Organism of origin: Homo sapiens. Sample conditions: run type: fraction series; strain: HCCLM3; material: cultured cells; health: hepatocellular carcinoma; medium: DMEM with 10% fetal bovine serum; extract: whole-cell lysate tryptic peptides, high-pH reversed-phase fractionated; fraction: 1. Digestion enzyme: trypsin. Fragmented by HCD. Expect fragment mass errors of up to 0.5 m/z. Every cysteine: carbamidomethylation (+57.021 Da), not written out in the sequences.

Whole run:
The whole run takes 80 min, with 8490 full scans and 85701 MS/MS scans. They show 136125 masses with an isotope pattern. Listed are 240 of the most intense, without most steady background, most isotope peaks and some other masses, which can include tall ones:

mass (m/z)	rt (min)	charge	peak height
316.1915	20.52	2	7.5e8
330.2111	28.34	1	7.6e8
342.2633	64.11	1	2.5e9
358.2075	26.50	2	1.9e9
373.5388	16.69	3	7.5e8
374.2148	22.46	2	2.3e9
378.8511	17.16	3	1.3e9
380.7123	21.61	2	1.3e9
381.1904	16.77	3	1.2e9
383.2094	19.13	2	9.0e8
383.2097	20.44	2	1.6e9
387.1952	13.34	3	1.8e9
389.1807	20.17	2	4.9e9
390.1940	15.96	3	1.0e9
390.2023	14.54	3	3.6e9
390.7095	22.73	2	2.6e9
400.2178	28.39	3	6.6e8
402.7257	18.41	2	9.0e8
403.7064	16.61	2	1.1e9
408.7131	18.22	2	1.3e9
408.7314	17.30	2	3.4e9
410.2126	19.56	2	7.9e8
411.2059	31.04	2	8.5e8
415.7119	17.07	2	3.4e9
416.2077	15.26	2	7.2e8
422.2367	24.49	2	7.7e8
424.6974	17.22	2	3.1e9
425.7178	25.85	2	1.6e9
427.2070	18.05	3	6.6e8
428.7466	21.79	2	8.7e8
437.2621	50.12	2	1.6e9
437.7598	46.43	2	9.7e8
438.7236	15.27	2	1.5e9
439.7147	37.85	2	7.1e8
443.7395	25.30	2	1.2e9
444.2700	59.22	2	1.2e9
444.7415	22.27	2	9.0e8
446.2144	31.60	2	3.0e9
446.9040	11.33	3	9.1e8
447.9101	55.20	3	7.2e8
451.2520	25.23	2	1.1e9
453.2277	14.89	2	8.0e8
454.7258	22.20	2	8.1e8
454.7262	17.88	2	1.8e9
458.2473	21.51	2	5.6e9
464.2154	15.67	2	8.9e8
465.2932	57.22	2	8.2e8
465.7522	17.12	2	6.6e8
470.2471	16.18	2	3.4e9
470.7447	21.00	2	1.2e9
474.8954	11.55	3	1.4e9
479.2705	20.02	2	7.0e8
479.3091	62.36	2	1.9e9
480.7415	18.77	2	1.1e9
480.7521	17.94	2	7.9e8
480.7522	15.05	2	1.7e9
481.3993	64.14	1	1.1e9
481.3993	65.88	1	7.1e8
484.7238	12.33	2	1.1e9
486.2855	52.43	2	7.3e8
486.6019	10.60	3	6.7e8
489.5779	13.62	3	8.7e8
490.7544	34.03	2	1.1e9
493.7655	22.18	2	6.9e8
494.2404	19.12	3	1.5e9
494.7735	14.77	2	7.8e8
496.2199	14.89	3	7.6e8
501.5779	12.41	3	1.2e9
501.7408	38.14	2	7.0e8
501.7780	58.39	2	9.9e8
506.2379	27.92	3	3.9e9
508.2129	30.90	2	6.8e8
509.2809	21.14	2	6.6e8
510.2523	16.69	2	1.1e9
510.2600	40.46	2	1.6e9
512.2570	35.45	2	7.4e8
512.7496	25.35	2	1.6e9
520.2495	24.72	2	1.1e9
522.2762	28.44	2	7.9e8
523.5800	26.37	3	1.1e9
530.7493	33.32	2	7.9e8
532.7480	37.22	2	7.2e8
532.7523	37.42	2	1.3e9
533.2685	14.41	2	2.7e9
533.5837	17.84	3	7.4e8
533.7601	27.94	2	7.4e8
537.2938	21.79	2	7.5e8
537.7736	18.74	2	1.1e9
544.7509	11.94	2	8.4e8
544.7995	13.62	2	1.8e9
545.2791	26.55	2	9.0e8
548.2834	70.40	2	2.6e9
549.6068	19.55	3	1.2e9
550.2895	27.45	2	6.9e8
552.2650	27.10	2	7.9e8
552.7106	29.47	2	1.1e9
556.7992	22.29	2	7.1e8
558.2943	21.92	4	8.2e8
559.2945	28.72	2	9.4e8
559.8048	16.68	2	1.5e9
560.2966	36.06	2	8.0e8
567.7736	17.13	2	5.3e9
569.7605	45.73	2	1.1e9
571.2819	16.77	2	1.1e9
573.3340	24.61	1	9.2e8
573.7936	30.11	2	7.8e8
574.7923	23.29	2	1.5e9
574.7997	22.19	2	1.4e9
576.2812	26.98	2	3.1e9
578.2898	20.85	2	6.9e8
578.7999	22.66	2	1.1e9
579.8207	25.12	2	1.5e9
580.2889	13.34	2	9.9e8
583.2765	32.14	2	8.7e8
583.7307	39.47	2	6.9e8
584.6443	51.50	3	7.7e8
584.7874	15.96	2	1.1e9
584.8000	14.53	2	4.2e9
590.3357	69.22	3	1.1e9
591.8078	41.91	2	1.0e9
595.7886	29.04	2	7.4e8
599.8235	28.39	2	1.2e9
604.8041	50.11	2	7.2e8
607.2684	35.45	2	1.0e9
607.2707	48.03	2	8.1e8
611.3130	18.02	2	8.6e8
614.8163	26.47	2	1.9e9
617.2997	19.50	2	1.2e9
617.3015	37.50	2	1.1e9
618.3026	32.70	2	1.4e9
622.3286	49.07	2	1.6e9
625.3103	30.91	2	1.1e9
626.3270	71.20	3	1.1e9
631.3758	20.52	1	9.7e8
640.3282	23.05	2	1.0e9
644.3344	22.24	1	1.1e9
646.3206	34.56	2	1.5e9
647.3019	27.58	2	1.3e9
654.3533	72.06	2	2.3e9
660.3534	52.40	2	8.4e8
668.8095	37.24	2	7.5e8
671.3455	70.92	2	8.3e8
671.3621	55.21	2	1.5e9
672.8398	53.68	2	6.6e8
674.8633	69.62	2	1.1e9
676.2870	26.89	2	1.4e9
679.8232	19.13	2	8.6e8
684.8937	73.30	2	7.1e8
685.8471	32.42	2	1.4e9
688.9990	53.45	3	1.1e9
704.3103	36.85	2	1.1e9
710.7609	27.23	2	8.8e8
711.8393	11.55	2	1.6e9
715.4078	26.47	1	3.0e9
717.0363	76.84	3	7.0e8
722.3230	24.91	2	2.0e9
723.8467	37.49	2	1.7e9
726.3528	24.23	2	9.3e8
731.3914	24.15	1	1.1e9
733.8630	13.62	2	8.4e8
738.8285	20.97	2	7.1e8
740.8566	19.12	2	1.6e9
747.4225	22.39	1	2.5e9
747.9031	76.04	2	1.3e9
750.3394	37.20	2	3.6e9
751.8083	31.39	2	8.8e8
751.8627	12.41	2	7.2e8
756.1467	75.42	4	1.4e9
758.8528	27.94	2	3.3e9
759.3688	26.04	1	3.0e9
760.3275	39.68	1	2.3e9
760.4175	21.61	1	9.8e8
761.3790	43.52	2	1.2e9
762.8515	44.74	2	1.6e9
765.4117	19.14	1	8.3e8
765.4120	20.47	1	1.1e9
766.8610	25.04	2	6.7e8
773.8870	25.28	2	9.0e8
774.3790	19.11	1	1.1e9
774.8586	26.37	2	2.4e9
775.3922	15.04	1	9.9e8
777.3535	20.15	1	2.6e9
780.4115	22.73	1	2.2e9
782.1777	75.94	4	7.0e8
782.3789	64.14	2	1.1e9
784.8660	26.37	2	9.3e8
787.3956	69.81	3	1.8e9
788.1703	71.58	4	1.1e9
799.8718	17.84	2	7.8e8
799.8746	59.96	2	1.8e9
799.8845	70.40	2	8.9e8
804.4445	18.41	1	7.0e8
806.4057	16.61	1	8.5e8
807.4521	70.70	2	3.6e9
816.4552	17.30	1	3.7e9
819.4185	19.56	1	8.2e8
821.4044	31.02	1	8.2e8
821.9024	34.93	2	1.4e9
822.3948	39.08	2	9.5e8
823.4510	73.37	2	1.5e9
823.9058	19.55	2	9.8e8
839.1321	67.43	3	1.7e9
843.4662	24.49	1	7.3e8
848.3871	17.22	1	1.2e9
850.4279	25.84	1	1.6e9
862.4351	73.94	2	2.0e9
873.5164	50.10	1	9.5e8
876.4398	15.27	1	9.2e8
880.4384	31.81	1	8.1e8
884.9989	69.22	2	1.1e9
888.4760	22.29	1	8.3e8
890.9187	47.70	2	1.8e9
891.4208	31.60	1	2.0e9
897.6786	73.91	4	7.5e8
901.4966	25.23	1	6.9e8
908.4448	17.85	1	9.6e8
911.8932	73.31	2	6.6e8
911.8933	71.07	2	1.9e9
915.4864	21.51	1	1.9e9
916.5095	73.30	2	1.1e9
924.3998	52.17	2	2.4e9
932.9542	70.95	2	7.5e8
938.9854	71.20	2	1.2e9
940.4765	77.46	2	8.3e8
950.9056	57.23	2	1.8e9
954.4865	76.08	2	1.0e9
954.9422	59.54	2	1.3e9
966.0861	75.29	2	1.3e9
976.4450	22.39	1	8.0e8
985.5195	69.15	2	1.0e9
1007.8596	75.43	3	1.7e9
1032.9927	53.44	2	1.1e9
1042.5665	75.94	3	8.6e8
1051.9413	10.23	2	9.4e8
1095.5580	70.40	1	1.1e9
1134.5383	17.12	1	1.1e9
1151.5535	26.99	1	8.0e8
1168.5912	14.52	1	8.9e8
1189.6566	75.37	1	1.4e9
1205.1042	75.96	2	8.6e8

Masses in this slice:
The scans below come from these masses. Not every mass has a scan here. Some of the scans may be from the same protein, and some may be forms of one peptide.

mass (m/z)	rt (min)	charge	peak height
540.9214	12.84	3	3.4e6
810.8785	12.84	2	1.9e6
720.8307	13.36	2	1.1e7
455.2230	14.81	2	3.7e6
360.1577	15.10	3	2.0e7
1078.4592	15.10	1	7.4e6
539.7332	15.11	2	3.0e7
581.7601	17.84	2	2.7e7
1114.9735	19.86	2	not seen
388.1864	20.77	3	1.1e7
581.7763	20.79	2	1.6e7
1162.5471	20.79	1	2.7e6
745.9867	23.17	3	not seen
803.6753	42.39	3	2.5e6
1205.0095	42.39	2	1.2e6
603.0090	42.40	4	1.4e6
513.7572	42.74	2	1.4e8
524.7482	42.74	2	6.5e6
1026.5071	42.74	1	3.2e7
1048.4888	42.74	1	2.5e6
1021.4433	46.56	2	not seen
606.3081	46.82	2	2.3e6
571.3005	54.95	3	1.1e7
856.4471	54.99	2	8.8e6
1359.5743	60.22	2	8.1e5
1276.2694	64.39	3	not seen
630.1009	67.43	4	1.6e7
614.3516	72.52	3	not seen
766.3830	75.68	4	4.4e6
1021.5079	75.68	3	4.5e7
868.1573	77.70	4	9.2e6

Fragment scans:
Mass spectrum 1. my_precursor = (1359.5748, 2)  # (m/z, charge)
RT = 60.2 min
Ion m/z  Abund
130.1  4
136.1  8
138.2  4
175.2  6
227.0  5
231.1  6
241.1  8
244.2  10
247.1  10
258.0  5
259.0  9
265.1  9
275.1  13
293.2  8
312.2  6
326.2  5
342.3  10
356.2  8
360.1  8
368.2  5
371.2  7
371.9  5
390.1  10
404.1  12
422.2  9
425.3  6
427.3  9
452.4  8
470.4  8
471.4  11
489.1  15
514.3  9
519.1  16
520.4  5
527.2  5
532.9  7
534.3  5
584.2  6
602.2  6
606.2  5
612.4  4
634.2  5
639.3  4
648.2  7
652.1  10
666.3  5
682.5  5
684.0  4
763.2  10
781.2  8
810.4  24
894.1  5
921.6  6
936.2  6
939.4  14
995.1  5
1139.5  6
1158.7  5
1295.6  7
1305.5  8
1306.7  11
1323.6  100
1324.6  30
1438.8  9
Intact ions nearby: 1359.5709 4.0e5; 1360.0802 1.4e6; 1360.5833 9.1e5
Peak assignments: {"175.2": "y1 +R", "390.1": "y3 +NT", "519.1": "y4 +E", "682.5": "y5 +Y", "810.4": "y6 +Q", "939.4": "y7 +E", "1139.5": "y9 +SI", "1323.6": "y11 +PS", "1438.8": "y12 +D", "293.2": "b2 +EY", "422.2": "b3 +E", "666.3": "b5 +ED", "781.2": "b6 +D", "259.0": "y2-NH3", "1305.5": "y11-H2O", "1306.7": "y11-NH3", "275.1": "b2-H2O", "404.1": "b3-H2O", "648.2": "b5-H2O", "763.2": "b6-H2O", "265.1": "a2", "136.1": "Y immonium", "1324.6": "y11 iso1"}
Interpretation: EYEEDDILASDDPSSIEQYENTR - 0.99
Protein: Trimethylguanosine synthase (TGS1, Q96RS0)

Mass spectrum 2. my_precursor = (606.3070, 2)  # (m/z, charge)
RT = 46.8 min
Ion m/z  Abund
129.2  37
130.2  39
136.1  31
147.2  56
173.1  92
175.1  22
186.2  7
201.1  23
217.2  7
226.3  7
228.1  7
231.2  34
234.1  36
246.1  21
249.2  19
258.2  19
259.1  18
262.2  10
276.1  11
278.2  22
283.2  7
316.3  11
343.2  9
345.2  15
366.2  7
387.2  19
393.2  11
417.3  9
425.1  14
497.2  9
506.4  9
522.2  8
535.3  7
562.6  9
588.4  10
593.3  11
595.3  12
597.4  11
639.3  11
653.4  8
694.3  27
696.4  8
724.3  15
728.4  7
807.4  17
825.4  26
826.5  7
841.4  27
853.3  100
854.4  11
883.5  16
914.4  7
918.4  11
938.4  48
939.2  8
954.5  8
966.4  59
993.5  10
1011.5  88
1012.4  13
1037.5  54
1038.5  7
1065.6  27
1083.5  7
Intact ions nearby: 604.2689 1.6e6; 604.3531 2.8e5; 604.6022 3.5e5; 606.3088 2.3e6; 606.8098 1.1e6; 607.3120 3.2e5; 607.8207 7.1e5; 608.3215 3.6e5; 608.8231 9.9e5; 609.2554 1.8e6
Peak assignments: {"147.2": "y1 +K", "246.1": "y2 +V", "841.4": "y7", "954.5": "y8 +L", "1011.5": "y9 +G", "506.4": "y9²⁺", "201.1": "b2 +SL", "258.2": "b3 +G", "595.3": "b6 +LSD[Cation:Na]", "724.3": "b7 +E", "853.3": "b8 +E", "966.4": "b9 +I", "1065.6": "b10 +V", "228.1": "y2-H2O", "993.5": "y9-H2O", "173.1": "a2", "343.2": "a4", "825.4": "a8", "597.4": "precursor-H2O²⁺", "854.4": "b8 iso1", "1012.4": "y9 iso1"}
Interpretation: SLGLSDEEIVK with a sodium ion in place of a proton (+21.982 Da) (unlocalised) - 0.90
Protein: Leucine--tRNA ligase, cytoplasmic (LARS1, Q9P2J5)

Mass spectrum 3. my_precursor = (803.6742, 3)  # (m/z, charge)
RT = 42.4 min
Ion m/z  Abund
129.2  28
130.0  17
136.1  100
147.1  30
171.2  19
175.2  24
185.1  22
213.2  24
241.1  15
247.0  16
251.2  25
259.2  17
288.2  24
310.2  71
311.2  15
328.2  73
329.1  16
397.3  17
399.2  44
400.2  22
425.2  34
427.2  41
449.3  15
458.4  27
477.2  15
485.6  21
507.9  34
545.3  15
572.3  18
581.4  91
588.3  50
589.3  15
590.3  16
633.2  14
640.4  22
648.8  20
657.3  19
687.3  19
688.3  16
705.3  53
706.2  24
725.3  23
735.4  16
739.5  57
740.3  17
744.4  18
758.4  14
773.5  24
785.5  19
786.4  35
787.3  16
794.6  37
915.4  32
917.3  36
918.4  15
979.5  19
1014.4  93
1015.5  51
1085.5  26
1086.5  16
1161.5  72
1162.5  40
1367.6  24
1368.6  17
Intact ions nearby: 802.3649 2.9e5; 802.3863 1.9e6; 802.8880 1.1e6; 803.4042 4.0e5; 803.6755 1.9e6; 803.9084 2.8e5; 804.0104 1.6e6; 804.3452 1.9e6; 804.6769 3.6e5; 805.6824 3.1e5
Peak assignments: {"147.1": "y1 +K", "310.2": "y2 +Y", "425.2": "y3 +D", "213.2": "y3²⁺", "588.3": "y4 +Y", "687.3": "y5 +V", "917.3": "y7 +DD", "1014.4": "y8 +P", "507.9": "y8²⁺", "1085.5": "y9 +A", "657.3": "b5", "786.4": "b6 +E", "915.4": "b7 +E", "458.4": "b7²⁺", "1161.5": "b9 +MD", "581.4": "b9²⁺", "129.2": "y1-H2O", "572.3": "b9-H2O²⁺", "758.4": "a6", "136.1": "Y immonium", "589.3": "y4 iso1", "787.3": "b6 iso1", "918.4": "y7 iso1", "1015.5": "y8 iso1", "1086.5": "y9 iso1", "1162.5": "b9 iso1"}
Interpretation: KRDQEEEMDYAPDDVYDYK - 0.99
Protein: RNA polymerase II-associated factor 1 homolog (PAF1, Q8N7H5)

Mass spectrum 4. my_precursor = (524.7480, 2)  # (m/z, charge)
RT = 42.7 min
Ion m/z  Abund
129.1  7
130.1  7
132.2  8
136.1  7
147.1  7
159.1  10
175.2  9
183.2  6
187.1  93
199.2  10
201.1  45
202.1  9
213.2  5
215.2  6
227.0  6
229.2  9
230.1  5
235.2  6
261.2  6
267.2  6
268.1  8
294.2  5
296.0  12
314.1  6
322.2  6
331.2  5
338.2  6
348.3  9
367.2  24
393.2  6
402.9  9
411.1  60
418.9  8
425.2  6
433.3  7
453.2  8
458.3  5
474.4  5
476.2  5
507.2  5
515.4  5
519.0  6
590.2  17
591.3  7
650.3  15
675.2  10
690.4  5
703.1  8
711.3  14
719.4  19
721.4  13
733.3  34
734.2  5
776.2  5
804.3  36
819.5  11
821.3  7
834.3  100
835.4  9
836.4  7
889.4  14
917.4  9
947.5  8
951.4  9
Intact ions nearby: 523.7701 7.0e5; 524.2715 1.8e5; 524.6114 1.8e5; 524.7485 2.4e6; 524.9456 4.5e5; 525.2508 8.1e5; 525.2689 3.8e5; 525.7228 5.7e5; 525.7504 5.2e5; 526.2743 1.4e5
Peak assignments: {"132.2": "y1 +I", "453.2": "y4 +D[Cation:Na]AI", "590.2": "y5 +H", "296.0": "y5²⁺", "719.4": "y6 +E", "834.3": "y7 +D", "947.5": "y8 +I", "474.4": "y8²⁺", "215.2": "b2 +TI", "733.3": "b6", "367.2": "b6²⁺", "804.3": "b7 +A", "402.9": "b7²⁺", "917.4": "b8 +I", "187.1": "a2", "591.3": "y5 iso1", "734.2": "b6 iso1", "835.4": "y7 iso1"}
Interpretation: TIDEHDAII with a sodium ion in place of a proton (+21.982 Da) (unlocalised) - 0.90
Protein: Porimin (TMEM123, Q8N131)

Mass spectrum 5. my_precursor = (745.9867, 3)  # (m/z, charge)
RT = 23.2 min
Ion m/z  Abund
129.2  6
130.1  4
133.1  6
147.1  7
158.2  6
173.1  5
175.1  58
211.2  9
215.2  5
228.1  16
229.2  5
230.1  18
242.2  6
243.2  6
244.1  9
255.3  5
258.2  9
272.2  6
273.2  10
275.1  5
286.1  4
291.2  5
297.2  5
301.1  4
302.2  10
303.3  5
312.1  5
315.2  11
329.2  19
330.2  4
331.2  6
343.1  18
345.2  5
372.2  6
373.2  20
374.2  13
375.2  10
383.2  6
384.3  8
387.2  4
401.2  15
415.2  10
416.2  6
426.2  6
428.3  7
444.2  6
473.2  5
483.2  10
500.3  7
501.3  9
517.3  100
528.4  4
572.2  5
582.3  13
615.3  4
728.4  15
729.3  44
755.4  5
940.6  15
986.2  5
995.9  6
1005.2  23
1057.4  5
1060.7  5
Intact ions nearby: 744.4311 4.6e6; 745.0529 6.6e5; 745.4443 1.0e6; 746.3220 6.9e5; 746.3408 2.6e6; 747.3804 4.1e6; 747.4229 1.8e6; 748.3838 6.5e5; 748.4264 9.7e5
Peak assignments: {"175.1": "y1 +R", "582.3": "y4 +CSC", "986.2": "y7 +CED", "1057.4": "y8 +A", "940.6": "y17²⁺", "1005.2": "y18²⁺ +E", "228.1": "b2 +VQ", "501.3": "b5 +EGS", "572.2": "b6 +A", "728.4": "b7 +R", "211.2": "b2-NH3", "483.2": "b5-H2O", "329.2": "a3", "473.2": "a5"}
Interpretation: VQEGSARPPSAVACEDCSCR - 0.99
Protein: 2-(3-amino-3-carboxypropyl)histidine synthase subunit 1 (DPH1, Q9BZG8)

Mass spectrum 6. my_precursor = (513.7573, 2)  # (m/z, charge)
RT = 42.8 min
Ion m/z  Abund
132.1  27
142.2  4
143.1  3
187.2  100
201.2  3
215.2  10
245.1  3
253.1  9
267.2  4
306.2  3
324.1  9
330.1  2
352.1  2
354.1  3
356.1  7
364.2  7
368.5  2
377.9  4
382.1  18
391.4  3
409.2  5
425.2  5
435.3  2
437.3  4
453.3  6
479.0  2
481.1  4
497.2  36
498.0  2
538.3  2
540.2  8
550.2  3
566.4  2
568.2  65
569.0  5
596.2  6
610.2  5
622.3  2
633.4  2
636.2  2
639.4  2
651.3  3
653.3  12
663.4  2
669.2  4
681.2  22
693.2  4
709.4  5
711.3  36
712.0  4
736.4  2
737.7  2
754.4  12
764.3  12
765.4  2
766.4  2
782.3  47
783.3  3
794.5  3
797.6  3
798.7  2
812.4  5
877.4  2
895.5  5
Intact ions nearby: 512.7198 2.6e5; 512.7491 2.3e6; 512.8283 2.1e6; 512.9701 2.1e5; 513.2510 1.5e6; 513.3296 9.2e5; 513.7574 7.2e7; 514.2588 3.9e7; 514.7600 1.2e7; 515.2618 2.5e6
Relative to scan 4, the neutral mass is about 21.98 Da lighter. The peaks in common include that scan's b2 and y1. Moved by the same mass: that scan's b6 to 711.3, b7 to 782.3, b8 to 895.5, y5 to 568.2, y7 to 812.4.
Peak assignments: {"132.1": "y1 +I", "245.1": "y2 +I", "568.2": "y5 +HDA", "812.4": "y7 +DE", "215.2": "b2 +TI", "330.1": "b3 +D", "596.2": "b5 +EH", "711.3": "b6 +D", "782.3": "b7 +A", "895.5": "b8 +I", "550.2": "y5-H2O", "693.2": "b6-H2O", "764.3": "b7-H2O", "877.4": "b8-H2O", "187.2": "a2", "754.4": "a7", "765.4": "b7-H2O iso1", "783.3": "b7 iso1"}
Interpretation: TIDEHDAII - 0.99
Protein: Porimin (TMEM123, Q8N131)

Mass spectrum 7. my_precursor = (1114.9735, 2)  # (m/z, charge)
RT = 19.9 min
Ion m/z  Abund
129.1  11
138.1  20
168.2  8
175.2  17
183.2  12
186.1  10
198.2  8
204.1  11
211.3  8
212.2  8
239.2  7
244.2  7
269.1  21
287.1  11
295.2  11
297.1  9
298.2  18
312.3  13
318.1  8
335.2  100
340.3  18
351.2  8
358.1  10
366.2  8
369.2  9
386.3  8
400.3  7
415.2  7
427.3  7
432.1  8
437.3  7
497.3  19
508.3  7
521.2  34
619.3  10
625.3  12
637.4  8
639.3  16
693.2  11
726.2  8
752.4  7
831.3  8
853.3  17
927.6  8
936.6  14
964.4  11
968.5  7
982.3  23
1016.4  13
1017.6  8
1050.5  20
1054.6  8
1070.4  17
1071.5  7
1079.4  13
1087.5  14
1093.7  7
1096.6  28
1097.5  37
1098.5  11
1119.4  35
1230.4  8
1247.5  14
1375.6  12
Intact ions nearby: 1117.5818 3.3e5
Peak assignments: {"175.2": "y1 +R", "335.2": "y2 +C", "521.2": "y4 +AD", "693.2": "y6 +GD", "853.3": "y7 +C", "982.3": "y8 +E", "1119.4": "y9 +H", "1247.5": "y10 +Q", "1375.6": "y11 +Q", "752.4": "y12²⁺ +Q", "831.3": "y14²⁺ +SA", "936.6": "y16²⁺ +PL", "1079.4": "y20²⁺", "129.1": "b2 +AG", "186.1": "b3 +G", "287.1": "b4 +T", "358.1": "b5 +A", "726.2": "b9", "318.1": "y2-NH3", "432.1": "y3-H2O", "619.3": "y5-NH3", "1230.4": "y10-NH3", "1070.4": "y20-H2O²⁺", "168.2": "b3-H2O", "269.1": "b4-H2O", "340.3": "b5-H2O", "437.3": "b6-H2O", "637.4": "b8-H2O", "1093.7": "b12-NH3", "427.3": "a6", "964.4": "y8-H2O or b11-H2O"}
Interpretation: AGGTAPLSAQQQHECGDADCR - 0.99
Protein: F-box/LRR-repeat protein 17 (FBXL17, Q9UF56)

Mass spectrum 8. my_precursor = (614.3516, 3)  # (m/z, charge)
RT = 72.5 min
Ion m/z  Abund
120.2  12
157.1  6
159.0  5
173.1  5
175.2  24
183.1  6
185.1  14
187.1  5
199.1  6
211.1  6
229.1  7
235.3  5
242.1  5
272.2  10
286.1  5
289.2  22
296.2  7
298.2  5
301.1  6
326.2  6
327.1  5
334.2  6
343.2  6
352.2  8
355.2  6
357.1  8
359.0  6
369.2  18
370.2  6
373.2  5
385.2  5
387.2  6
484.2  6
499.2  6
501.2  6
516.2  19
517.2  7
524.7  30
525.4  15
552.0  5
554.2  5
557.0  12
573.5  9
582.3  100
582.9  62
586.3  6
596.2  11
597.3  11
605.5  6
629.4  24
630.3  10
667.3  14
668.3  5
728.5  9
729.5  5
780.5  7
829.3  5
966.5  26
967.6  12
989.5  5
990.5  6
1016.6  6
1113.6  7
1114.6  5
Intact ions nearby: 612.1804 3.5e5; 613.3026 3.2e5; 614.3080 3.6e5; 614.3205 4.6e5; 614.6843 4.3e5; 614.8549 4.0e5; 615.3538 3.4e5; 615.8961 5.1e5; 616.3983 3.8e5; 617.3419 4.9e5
Peak assignments: {"175.2": "y1 +R", "272.2": "y2 +P", "369.2": "y3 +P", "185.1": "y3²⁺", "516.2": "y4 +F", "629.4": "y5 +I", "728.5": "y6 +V", "990.5": "y8 +DF", "187.1": "b2 +SV", "343.2": "b3 +R", "596.2": "b6 +PGV", "667.3": "b7 +A", "334.2": "b7²⁺", "780.5": "b8 +I", "966.5": "b10 +AD", "1113.6": "b11 +F", "157.1": "y1-H2O", "352.2": "y3-NH3", "326.2": "b3-NH3", "159.0": "a2", "120.2": "F immonium", "370.2": "y3 iso1", "517.2": "y4 iso1", "630.3": "y5 iso1", "668.3": "b7 iso1", "729.5": "y6 iso1", "967.6": "b10 iso1", "1114.6": "b11 iso1"}
Interpretation: SVRPGVAIADFVIFPPR - 0.99
Protein: Homogentisate 1,2-dioxygenase (HGD, Q93099)

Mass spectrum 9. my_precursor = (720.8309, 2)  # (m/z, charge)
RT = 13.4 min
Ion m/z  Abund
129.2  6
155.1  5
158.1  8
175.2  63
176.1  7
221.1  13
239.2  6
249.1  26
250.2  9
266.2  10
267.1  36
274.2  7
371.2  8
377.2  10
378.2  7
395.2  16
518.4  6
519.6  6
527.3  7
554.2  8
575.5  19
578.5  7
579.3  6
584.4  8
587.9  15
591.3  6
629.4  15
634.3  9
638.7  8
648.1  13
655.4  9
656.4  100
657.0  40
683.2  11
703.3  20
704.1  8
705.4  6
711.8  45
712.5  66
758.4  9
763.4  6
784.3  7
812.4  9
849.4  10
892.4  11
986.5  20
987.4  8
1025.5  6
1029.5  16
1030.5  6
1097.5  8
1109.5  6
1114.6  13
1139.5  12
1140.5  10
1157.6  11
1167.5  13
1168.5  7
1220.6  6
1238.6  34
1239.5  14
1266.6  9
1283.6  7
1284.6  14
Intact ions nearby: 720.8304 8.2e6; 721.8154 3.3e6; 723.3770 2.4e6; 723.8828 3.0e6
Peak assignments: -
Interpretation: unassigned

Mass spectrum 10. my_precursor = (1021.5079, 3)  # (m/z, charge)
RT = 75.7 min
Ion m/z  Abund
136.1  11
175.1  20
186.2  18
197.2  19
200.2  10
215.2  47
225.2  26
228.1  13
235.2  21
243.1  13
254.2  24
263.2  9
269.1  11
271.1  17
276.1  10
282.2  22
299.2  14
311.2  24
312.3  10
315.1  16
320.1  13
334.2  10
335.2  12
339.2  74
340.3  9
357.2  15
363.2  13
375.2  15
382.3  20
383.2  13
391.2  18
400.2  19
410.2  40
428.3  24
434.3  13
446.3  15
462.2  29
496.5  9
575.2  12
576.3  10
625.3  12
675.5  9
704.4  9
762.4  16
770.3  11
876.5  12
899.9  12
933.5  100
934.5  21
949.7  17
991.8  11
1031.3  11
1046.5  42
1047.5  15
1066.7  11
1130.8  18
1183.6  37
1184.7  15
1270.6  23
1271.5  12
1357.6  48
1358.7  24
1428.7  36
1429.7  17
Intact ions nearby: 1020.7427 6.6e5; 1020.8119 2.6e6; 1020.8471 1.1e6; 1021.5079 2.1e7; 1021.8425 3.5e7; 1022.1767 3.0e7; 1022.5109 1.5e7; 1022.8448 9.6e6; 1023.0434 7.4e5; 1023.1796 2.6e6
Peak assignments: {"175.1": "y1 +R", "375.2": "y3 +TV", "446.3": "y4 +A", "675.5": "y6 +TQ", "762.4": "y7 +S", "876.5": "y8 +N", "933.5": "y9 +G", "1046.5": "y10 +I", "1183.6": "y11 +H", "1270.6": "y12 +S", "1357.6": "y13 +S", "1428.7": "y14 +A", "899.9": "y17²⁺ +LEQ", "949.7": "y18²⁺ +V", "1031.3": "y19²⁺ +Y", "1066.7": "y20²⁺ +A", "1130.8": "y22²⁺ +GA", "243.1": "b2 +EL", "357.2": "b4 +GG", "225.2": "b2-H2O", "282.2": "b3-H2O", "339.2": "b4-H2O", "410.2": "b5-H2O", "215.2": "a2", "400.2": "a5", "428.3": "b5 or y4-H2O", "136.1": "Y immonium", "934.5": "y9 iso1", "1047.5": "y10 iso1", "1184.7": "y11 iso1", "1271.5": "y12 iso1", "1358.7": "y13 iso1", "1429.7": "y14 iso1"}
Interpretation: ELGGAIDFGAAYVLEQASSHIGNSTQATVR - 0.99
Protein: Atlastin-3 (ATL3, Q6DD88)

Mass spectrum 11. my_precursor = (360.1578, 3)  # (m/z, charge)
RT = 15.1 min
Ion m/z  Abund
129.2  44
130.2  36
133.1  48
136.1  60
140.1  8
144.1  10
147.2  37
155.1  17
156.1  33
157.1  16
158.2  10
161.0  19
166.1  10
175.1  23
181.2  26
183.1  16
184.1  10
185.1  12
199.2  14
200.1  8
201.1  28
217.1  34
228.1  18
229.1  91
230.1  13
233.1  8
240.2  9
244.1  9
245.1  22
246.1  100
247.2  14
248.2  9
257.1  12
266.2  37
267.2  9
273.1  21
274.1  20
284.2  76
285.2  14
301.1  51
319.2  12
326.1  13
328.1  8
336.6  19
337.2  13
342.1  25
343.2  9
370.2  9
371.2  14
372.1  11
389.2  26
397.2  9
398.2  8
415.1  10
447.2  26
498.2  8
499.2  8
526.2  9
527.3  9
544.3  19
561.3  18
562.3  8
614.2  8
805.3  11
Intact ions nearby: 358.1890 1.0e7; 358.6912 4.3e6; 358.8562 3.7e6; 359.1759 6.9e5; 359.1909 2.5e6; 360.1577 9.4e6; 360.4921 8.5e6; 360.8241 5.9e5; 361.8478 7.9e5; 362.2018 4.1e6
Peak assignments: {"147.2": "y1 +K", "284.2": "y2 +H", "447.2": "y3 +Y", "561.3": "y4 +N", "805.3": "y6 +DE", "389.2": "b3 +CLD", "129.2": "y1-H2O", "266.2": "y2-H2O", "544.3": "y4-NH3", "371.2": "b3-H2O", "614.2": "b5-H2O", "133.1": "a1", "246.1": "a2", "136.1": "Y immonium", "562.3": "y4 iso1"}
Interpretation: CLDENYHK - 0.99
Protein: Homogentisate 1,2-dioxygenase (HGD, Q93099)

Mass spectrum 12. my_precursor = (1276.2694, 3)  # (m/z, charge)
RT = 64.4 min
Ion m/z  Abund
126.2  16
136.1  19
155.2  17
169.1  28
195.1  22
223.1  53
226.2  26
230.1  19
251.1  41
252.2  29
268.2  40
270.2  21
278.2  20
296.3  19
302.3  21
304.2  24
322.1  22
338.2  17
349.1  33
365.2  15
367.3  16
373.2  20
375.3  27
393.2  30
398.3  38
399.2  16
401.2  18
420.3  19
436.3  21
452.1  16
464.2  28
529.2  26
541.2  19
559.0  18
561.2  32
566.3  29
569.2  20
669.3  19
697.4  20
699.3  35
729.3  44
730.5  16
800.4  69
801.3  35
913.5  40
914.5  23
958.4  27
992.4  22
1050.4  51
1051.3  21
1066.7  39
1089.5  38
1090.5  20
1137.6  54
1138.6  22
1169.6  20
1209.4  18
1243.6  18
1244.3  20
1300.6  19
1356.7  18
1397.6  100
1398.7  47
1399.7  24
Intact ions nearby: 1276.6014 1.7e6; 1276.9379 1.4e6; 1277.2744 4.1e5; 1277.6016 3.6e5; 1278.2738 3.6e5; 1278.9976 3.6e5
Peak assignments: {"338.2": "y2 +YR", "452.1": "y3 +N", "566.3": "y4 +N", "729.3": "y5 +Y", "365.2": "y5²⁺", "800.4": "y6 +A", "913.5": "y7 +L", "1137.6": "y9 +SH", "1300.6": "y10 +Y", "1397.6": "y11 +P", "699.3": "y11²⁺", "1066.7": "y18²⁺", "1209.4": "y21²⁺ +PST", "1169.6": "y32³⁺", "251.1": "b2 +SY", "322.1": "b3 +A", "304.2": "b3-H2O", "401.2": "b4-H2O", "223.1": "a2", "1050.4": "y8 or b11", "136.1": "Y immonium", "730.5": "y5 iso1", "801.3": "y6 iso1", "914.5": "y7 iso1", "1138.6": "y9 iso1", "1398.7": "y11 iso1"}
Interpretation: SYAPPPTPAPATQMPSTPGFVGYNPYSHLAYNNYR - 0.90
Protein: SWI/SNF-related matrix-associated actin-dependent regulator of chromatin subfamily E member 1 (SMARCE1, Q969G3)

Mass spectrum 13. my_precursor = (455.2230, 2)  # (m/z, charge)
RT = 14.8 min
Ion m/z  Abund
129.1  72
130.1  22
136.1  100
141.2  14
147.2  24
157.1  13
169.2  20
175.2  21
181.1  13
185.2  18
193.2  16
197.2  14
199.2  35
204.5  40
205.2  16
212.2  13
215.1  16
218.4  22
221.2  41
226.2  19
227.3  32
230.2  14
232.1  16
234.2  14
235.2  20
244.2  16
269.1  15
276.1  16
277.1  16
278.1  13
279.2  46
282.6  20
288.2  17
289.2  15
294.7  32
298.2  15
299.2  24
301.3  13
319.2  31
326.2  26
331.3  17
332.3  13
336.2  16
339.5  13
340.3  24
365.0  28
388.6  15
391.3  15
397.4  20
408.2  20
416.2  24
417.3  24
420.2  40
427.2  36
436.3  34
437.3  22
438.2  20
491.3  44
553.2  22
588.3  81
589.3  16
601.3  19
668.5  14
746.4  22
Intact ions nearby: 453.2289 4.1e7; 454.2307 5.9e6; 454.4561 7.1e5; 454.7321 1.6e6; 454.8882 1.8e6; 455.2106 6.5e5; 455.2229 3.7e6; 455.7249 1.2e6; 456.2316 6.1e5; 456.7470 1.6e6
Peak assignments: {"175.2": "y1 +R", "232.1": "y2 +G", "319.2": "y3 +S", "420.2": "y4 +T", "491.3": "y5 +A", "588.3": "y6 +P", "294.7": "y6²⁺", "746.4": "y8 +GT", "221.2": "b2 +YG", "157.1": "y1-H2O", "215.1": "y2-NH3", "589.3": "y6 iso1"}
Interpretation: YGTPATSGR - 0.99
Protein: Sodium/hydrogen exchanger 7 (SLC9A7, Q96T83)

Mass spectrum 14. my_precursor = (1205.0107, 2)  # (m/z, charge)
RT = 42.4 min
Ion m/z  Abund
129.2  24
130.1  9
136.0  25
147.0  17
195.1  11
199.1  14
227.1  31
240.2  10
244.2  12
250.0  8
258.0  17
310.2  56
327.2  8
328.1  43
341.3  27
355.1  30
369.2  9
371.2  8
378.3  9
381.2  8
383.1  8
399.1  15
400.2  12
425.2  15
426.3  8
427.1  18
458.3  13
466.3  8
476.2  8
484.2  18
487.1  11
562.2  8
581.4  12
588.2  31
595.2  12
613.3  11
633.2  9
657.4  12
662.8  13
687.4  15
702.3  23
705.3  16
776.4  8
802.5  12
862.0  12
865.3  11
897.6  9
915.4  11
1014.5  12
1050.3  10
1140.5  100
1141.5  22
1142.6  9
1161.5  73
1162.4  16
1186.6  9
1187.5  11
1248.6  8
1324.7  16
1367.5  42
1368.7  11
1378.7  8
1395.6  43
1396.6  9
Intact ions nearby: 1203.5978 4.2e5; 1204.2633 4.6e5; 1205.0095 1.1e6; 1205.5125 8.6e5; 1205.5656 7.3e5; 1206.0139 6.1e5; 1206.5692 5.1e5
The same neutral mass as scan 3, in a different charge state and at about the same time. Recurring here: scan 3's b9, b9²⁺, y1, y2, y3, y4, y5 and y8.
Peak assignments: {"147.0": "y1 +K", "310.2": "y2 +Y", "425.2": "y3 +D", "588.2": "y4 +Y", "687.4": "y5 +V", "802.5": "y6 +D", "1014.5": "y8 +PD", "1248.6": "y10 +YA", "400.2": "b3 +KRD", "657.4": "b5 +QE", "915.4": "b7 +EE", "1161.5": "b9 +MD", "581.4": "b9²⁺", "1324.7": "b10 +Y", "662.8": "b10²⁺", "1395.6": "b11 +A", "862.0": "b14²⁺ +PDD", "129.2": "y1-H2O", "1378.7": "b11-NH3", "136.0": "Y immonium", "1162.4": "b9 iso1", "1396.6": "b11 iso1"}
Interpretation: KRDQEEEMDYAPDDVYDYK - 0.99
Protein: RNA polymerase II-associated factor 1 homolog (PAF1, Q8N7H5)

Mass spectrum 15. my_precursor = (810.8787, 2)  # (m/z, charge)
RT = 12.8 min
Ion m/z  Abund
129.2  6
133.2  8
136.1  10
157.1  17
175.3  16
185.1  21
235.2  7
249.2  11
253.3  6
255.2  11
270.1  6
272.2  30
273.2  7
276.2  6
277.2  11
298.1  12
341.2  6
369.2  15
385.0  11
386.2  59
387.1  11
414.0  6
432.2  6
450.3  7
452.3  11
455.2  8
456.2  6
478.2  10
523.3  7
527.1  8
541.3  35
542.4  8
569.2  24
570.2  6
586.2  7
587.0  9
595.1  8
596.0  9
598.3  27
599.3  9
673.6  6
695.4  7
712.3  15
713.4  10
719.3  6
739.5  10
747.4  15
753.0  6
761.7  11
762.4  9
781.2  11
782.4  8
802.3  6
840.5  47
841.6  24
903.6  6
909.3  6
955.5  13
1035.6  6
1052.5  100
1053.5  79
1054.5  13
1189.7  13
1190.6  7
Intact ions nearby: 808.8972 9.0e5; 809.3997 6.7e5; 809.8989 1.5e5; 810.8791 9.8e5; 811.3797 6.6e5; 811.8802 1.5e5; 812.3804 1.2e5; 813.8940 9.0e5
Peak assignments: {"175.3": "y1 +R", "386.2": "y3 +NP", "598.3": "y5 +PD", "712.3": "y6 +N", "840.5": "y7 +K", "955.5": "y8 +D", "478.2": "y8²⁺", "1052.5": "y9 +P", "1189.7": "y10 +H", "185.1": "b2 +AL", "432.2": "b4 +SC", "569.2": "b5 +H", "781.2": "b7 +PD", "909.3": "b8 +K", "455.2": "b8²⁺", "369.2": "y3-NH3", "695.4": "y6-NH3", "1035.6": "y9-NH3", "414.0": "b4-H2O", "541.3": "a5", "157.1": "a2 or y1-H2O", "255.2": "y2-NH3 or b3-NH3", "272.2": "y2 or b3", "387.1": "y3 iso1", "570.2": "b5 iso1", "599.3": "y5 iso1", "841.6": "y7 iso1", "1053.5": "y9 iso1", "1190.6": "y10 iso1"}
Interpretation: ALSCHPDKNPDNPR - 0.99
Protein: DnaJ homolog subfamily C member 17 (DNAJC17, Q9NVM6)

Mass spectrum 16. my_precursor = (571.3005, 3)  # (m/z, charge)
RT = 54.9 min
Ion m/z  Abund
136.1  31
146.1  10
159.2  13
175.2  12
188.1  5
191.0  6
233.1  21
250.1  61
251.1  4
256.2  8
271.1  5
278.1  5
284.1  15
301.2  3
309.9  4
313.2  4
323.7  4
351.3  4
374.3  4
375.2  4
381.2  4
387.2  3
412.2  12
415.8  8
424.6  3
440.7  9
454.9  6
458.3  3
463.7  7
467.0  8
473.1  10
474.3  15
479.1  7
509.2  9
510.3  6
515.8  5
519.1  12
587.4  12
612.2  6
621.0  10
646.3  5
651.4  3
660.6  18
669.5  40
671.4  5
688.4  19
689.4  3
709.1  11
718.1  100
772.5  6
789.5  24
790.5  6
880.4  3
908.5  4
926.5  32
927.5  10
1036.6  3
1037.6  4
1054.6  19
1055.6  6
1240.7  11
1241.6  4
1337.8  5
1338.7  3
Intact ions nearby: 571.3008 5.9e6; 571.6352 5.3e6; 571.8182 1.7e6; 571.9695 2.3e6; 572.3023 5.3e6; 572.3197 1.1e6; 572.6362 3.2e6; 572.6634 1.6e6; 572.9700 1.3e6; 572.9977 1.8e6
Peak assignments: {"175.2": "y1 +R", "387.2": "y3 +VL", "474.3": "y4 +S", "587.4": "y5 +L", "688.4": "y6 +T", "789.5": "y7 +T", "926.5": "y8 +H", "463.7": "y8²⁺", "1054.6": "y9 +Q", "1240.7": "y10 +W", "621.0": "y10²⁺", "1337.8": "y11 +P", "669.5": "y11²⁺", "718.1": "y12²⁺ +P", "278.1": "b2 +NY", "375.2": "b3 +P", "271.1": "y2-NH3", "671.4": "y6-NH3", "772.5": "y7-NH3", "908.5": "y8-H2O", "454.9": "y8-H2O²⁺", "1037.6": "y9-NH3", "709.1": "y12-H2O²⁺", "250.1": "a2", "136.1": "Y immonium", "159.2": "W immonium", "689.4": "y6 iso1", "927.5": "y8 iso1", "1055.6": "y9 iso1", "1241.6": "y10 iso1", "1338.7": "y11 iso1"}
Interpretation: NYPPWQHTTLSVLR - 0.99
Protein: Leucine--tRNA ligase, cytoplasmic (LARS1, Q9P2J5)

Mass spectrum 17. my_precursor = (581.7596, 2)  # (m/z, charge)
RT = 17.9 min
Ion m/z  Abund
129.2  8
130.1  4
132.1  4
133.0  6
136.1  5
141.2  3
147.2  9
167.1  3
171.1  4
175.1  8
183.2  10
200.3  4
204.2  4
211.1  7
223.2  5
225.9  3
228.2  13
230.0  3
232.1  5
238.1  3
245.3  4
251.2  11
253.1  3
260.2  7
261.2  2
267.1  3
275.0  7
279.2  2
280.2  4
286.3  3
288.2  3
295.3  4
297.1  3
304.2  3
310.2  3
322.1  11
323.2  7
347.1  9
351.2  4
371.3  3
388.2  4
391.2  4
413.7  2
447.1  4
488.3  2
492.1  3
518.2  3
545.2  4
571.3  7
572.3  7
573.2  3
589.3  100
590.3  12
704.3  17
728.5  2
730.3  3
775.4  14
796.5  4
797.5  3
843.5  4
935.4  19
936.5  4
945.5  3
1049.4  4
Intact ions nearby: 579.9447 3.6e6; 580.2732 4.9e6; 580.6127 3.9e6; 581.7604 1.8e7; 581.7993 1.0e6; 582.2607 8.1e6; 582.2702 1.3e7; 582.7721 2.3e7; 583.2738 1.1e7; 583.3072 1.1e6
Peak assignments: {"175.1": "y1 +R", "304.2": "y2 +E", "391.2": "y3 +S", "589.3": "y5 +PT", "704.3": "y6 +D", "775.4": "y7 +A", "935.4": "y8 +C", "1049.4": "y9 +N", "228.2": "b2 +LN", "388.2": "b3 +C", "571.3": "y5-H2O", "572.3": "y5-NH3", "211.1": "b2-NH3", "371.3": "b3-NH3", "573.2": "y5-NH3 iso1", "590.3": "y5 iso1", "936.5": "y8 iso1"}
Interpretation: LNCADPTSER - 0.99
Protein: Tyrosine-protein phosphatase non-receptor type 11 (PTPN11, Q06124)

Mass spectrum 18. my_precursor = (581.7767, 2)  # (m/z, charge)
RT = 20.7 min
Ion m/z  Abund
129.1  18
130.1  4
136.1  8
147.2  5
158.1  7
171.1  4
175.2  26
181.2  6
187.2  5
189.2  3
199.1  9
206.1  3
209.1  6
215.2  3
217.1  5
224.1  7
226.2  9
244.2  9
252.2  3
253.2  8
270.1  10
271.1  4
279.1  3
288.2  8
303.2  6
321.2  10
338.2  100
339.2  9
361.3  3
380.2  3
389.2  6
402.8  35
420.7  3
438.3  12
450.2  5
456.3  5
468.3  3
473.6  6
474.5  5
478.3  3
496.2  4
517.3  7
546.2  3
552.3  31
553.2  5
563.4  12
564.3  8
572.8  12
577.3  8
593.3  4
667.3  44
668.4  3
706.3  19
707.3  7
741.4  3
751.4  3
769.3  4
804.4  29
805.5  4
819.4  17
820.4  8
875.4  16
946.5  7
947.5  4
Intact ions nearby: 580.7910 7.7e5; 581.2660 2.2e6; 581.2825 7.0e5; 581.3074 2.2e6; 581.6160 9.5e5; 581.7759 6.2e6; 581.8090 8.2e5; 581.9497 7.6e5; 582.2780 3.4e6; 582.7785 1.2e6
Peak assignments: {"175.2": "y1 +R", "389.2": "y3 +TL", "552.3": "y4 +Y", "667.3": "y5 +D", "804.4": "y6 +H", "402.8": "y6²⁺", "946.5": "y8 +AA", "517.3": "y9²⁺ +S", "217.1": "b2 +ES", "496.2": "b5 +AAH", "158.1": "y1-NH3", "199.1": "b2-H2O", "270.1": "b3-H2O", "593.3": "b6-H2O", "189.2": "a2", "288.2": "b3 or y2", "438.3": "y7²⁺ or b8²⁺", "875.4": "b8 or y7", "572.8": "precursor-H2O²⁺", "136.1": "Y immonium", "553.2": "y4 iso1", "668.4": "y5 iso1", "805.5": "y6 iso1", "947.5": "y8 iso1"}
Interpretation: ESAAHDYTLR - 0.99
Protein: Tyrosine-protein phosphatase non-receptor type 11 (PTPN11, Q06124)

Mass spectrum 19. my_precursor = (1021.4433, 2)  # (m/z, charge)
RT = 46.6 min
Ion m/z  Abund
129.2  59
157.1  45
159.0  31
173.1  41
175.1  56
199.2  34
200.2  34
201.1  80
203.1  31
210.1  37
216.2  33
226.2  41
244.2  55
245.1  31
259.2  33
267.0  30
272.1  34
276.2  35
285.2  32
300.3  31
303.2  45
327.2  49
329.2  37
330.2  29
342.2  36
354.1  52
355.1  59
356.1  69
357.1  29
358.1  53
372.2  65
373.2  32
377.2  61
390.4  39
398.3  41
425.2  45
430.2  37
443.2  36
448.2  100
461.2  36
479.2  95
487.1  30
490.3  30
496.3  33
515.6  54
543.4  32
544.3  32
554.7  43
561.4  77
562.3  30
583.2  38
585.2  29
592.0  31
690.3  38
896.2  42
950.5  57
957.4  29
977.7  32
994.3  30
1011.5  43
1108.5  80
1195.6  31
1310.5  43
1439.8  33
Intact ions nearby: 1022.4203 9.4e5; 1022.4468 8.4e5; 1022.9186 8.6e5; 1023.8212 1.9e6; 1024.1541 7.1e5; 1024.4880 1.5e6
Peak assignments: {"276.2": "y2 +EK", "377.2": "y3 +T", "448.2": "y4 +A", "561.4": "y5 +L", "690.3": "y6 +E", "950.5": "y8 +ME", "1108.5": "y10 +SA", "1195.6": "y11 +S", "1310.5": "y12 +D", "1439.8": "y13 +E", "159.0": "b2 +AS", "461.2": "b6", "585.2": "b8-H2O", "562.3": "y5 iso1"}
Interpretation: ASSSGAAAEDSSAMEELATEK - 0.99
Protein: Sodium/hydrogen exchanger 7 (SLC9A7, Q96T83)

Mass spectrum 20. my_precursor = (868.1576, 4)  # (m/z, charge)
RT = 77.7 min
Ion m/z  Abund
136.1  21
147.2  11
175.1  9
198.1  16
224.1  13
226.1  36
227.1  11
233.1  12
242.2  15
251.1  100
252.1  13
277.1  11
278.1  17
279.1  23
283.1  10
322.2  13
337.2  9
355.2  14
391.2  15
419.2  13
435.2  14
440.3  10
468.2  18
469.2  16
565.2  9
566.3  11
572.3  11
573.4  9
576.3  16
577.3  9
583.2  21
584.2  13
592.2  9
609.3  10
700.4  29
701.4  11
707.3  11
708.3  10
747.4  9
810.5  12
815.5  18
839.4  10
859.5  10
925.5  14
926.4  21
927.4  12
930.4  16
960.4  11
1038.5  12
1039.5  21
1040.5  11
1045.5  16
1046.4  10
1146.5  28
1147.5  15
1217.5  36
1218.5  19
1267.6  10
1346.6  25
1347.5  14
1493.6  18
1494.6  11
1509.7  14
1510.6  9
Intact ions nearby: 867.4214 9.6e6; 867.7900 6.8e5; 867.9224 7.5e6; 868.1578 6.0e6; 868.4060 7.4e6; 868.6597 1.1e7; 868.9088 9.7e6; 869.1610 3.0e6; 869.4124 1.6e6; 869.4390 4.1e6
Peak assignments: {"175.1": "y1 +R", "322.2": "y2 +F", "435.2": "y3 +L", "572.3": "y4 +H", "700.4": "y5 +Q", "815.5": "y6 +D", "930.4": "y7 +D", "1045.5": "y8 +D", "1146.5": "y9 +T", "1217.5": "y10 +A", "609.3": "y10²⁺", "1346.6": "y11 +E", "1493.6": "y12 +F", "747.4": "y12²⁺", "707.3": "y19³⁺", "925.5": "y24³⁺", "279.1": "b2 +DY", "1509.7": "b13", "419.2": "b4-H2O", "251.1": "a2", "136.1": "Y immonium", "701.4": "y5 iso1", "1046.4": "y8 iso1", "1147.5": "y9 iso1", "1218.5": "y10 iso1", "1347.5": "y11 iso1", "1494.6": "y12 iso1", "1510.6": "b13 iso1"}
Interpretation: DYTGLFFCHPLSAPGSLIFEATDDDQHLFR - 0.98
Protein: Cadherin-17 (CDH17, Q12864)

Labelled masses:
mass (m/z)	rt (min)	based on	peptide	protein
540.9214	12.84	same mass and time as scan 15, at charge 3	ALSCHPDKNPDNPR	DNAJC17
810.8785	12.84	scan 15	ALSCHPDKNPDNPR	DNAJC17
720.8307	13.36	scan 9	no label	-
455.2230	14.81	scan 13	YGTPATSGR	SLC9A7
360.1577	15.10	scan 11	CLDENYHK	HGD
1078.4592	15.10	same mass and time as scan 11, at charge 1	CLDENYHK	HGD
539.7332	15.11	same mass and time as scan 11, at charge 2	CLDENYHK	HGD
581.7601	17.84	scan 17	LNCADPTSER	PTPN11
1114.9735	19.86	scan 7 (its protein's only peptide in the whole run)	AGGTAPLSAQQQHECGDADCR	FBXL17 (rests on one peptide)
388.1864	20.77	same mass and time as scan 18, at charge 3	ESAAHDYTLR	PTPN11
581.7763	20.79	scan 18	ESAAHDYTLR	PTPN11
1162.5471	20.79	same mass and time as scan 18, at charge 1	ESAAHDYTLR	PTPN11
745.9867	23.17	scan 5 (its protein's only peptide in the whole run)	VQEGSARPPSAVACEDCSCR	DPH1 (rests on one peptide)
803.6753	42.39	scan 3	KRDQEEEMDYAPDDVYDYK	PAF1
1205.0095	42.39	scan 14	KRDQEEEMDYAPDDVYDYK	PAF1
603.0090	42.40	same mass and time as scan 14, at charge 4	KRDQEEEMDYAPDDVYDYK	PAF1
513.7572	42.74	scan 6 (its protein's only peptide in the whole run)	TIDEHDAII	TMEM123 (rests on one peptide)
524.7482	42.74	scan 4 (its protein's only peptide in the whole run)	TIDEHDAII with a sodium ion in place of a proton (+21.982 Da); the site is not settled	TMEM123 (rests on one peptide)
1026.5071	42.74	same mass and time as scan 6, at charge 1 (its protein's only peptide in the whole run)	TIDEHDAII	TMEM123 (rests on one peptide)
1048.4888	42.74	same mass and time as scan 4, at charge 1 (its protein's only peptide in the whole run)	TIDEHDAII plus a sodium ion in place of a proton (+21.982 Da), site not determined	TMEM123 (rests on one peptide)
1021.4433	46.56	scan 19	ASSSGAAAEDSSAMEELATEK	SLC9A7
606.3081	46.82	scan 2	SLGLSDEEIVK with a sodium ion in place of a proton (+21.982 Da) (unlocalised)	LARS1
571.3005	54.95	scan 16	NYPPWQHTTLSVLR	LARS1
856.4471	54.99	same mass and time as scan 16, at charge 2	NYPPWQHTTLSVLR	LARS1
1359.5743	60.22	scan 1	EYEEDDILASDDPSSIEQYENTR	TGS1
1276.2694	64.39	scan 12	SYAPPPTPAPATQMPSTPGFVGYNPYSHLAYNNYR	SMARCE1
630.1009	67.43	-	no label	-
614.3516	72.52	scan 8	SVRPGVAIADFVIFPPR	HGD
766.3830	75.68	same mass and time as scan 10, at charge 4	ELGGAIDFGAAYVLEQASSHIGNSTQATVR	ATL3
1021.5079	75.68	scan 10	ELGGAIDFGAAYVLEQASSHIGNSTQATVR	ATL3
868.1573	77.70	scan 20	DYTGLFFCHPLSAPGSLIFEATDDDQHLFR	CDH17

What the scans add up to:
- Scans 2 and 16: 2 peptides of Leucine--tRNA ligase, cytoplasmic (LARS1, Q9P2J5). These scans cover residues 163-173 and 943-956 of its 1176 residues.
- Scans 8 and 11: 2 peptides of Homogentisate 1,2-dioxygenase (HGD, Q93099). These scans cover residues 305-321 and 418-425 of its 445 residues.
- Scans 13 and 19: 2 peptides of Sodium/hydrogen exchanger 7 (SLC9A7, Q96T83). These scans cover residues 41-61 and 118-126 of its 725 residues.
- Scans 17 and 18: 2 peptides of Tyrosine-protein phosphatase non-receptor type 11 (PTPN11, Q06124). These scans cover residues 102-111 and 390-399 of its 593 residues.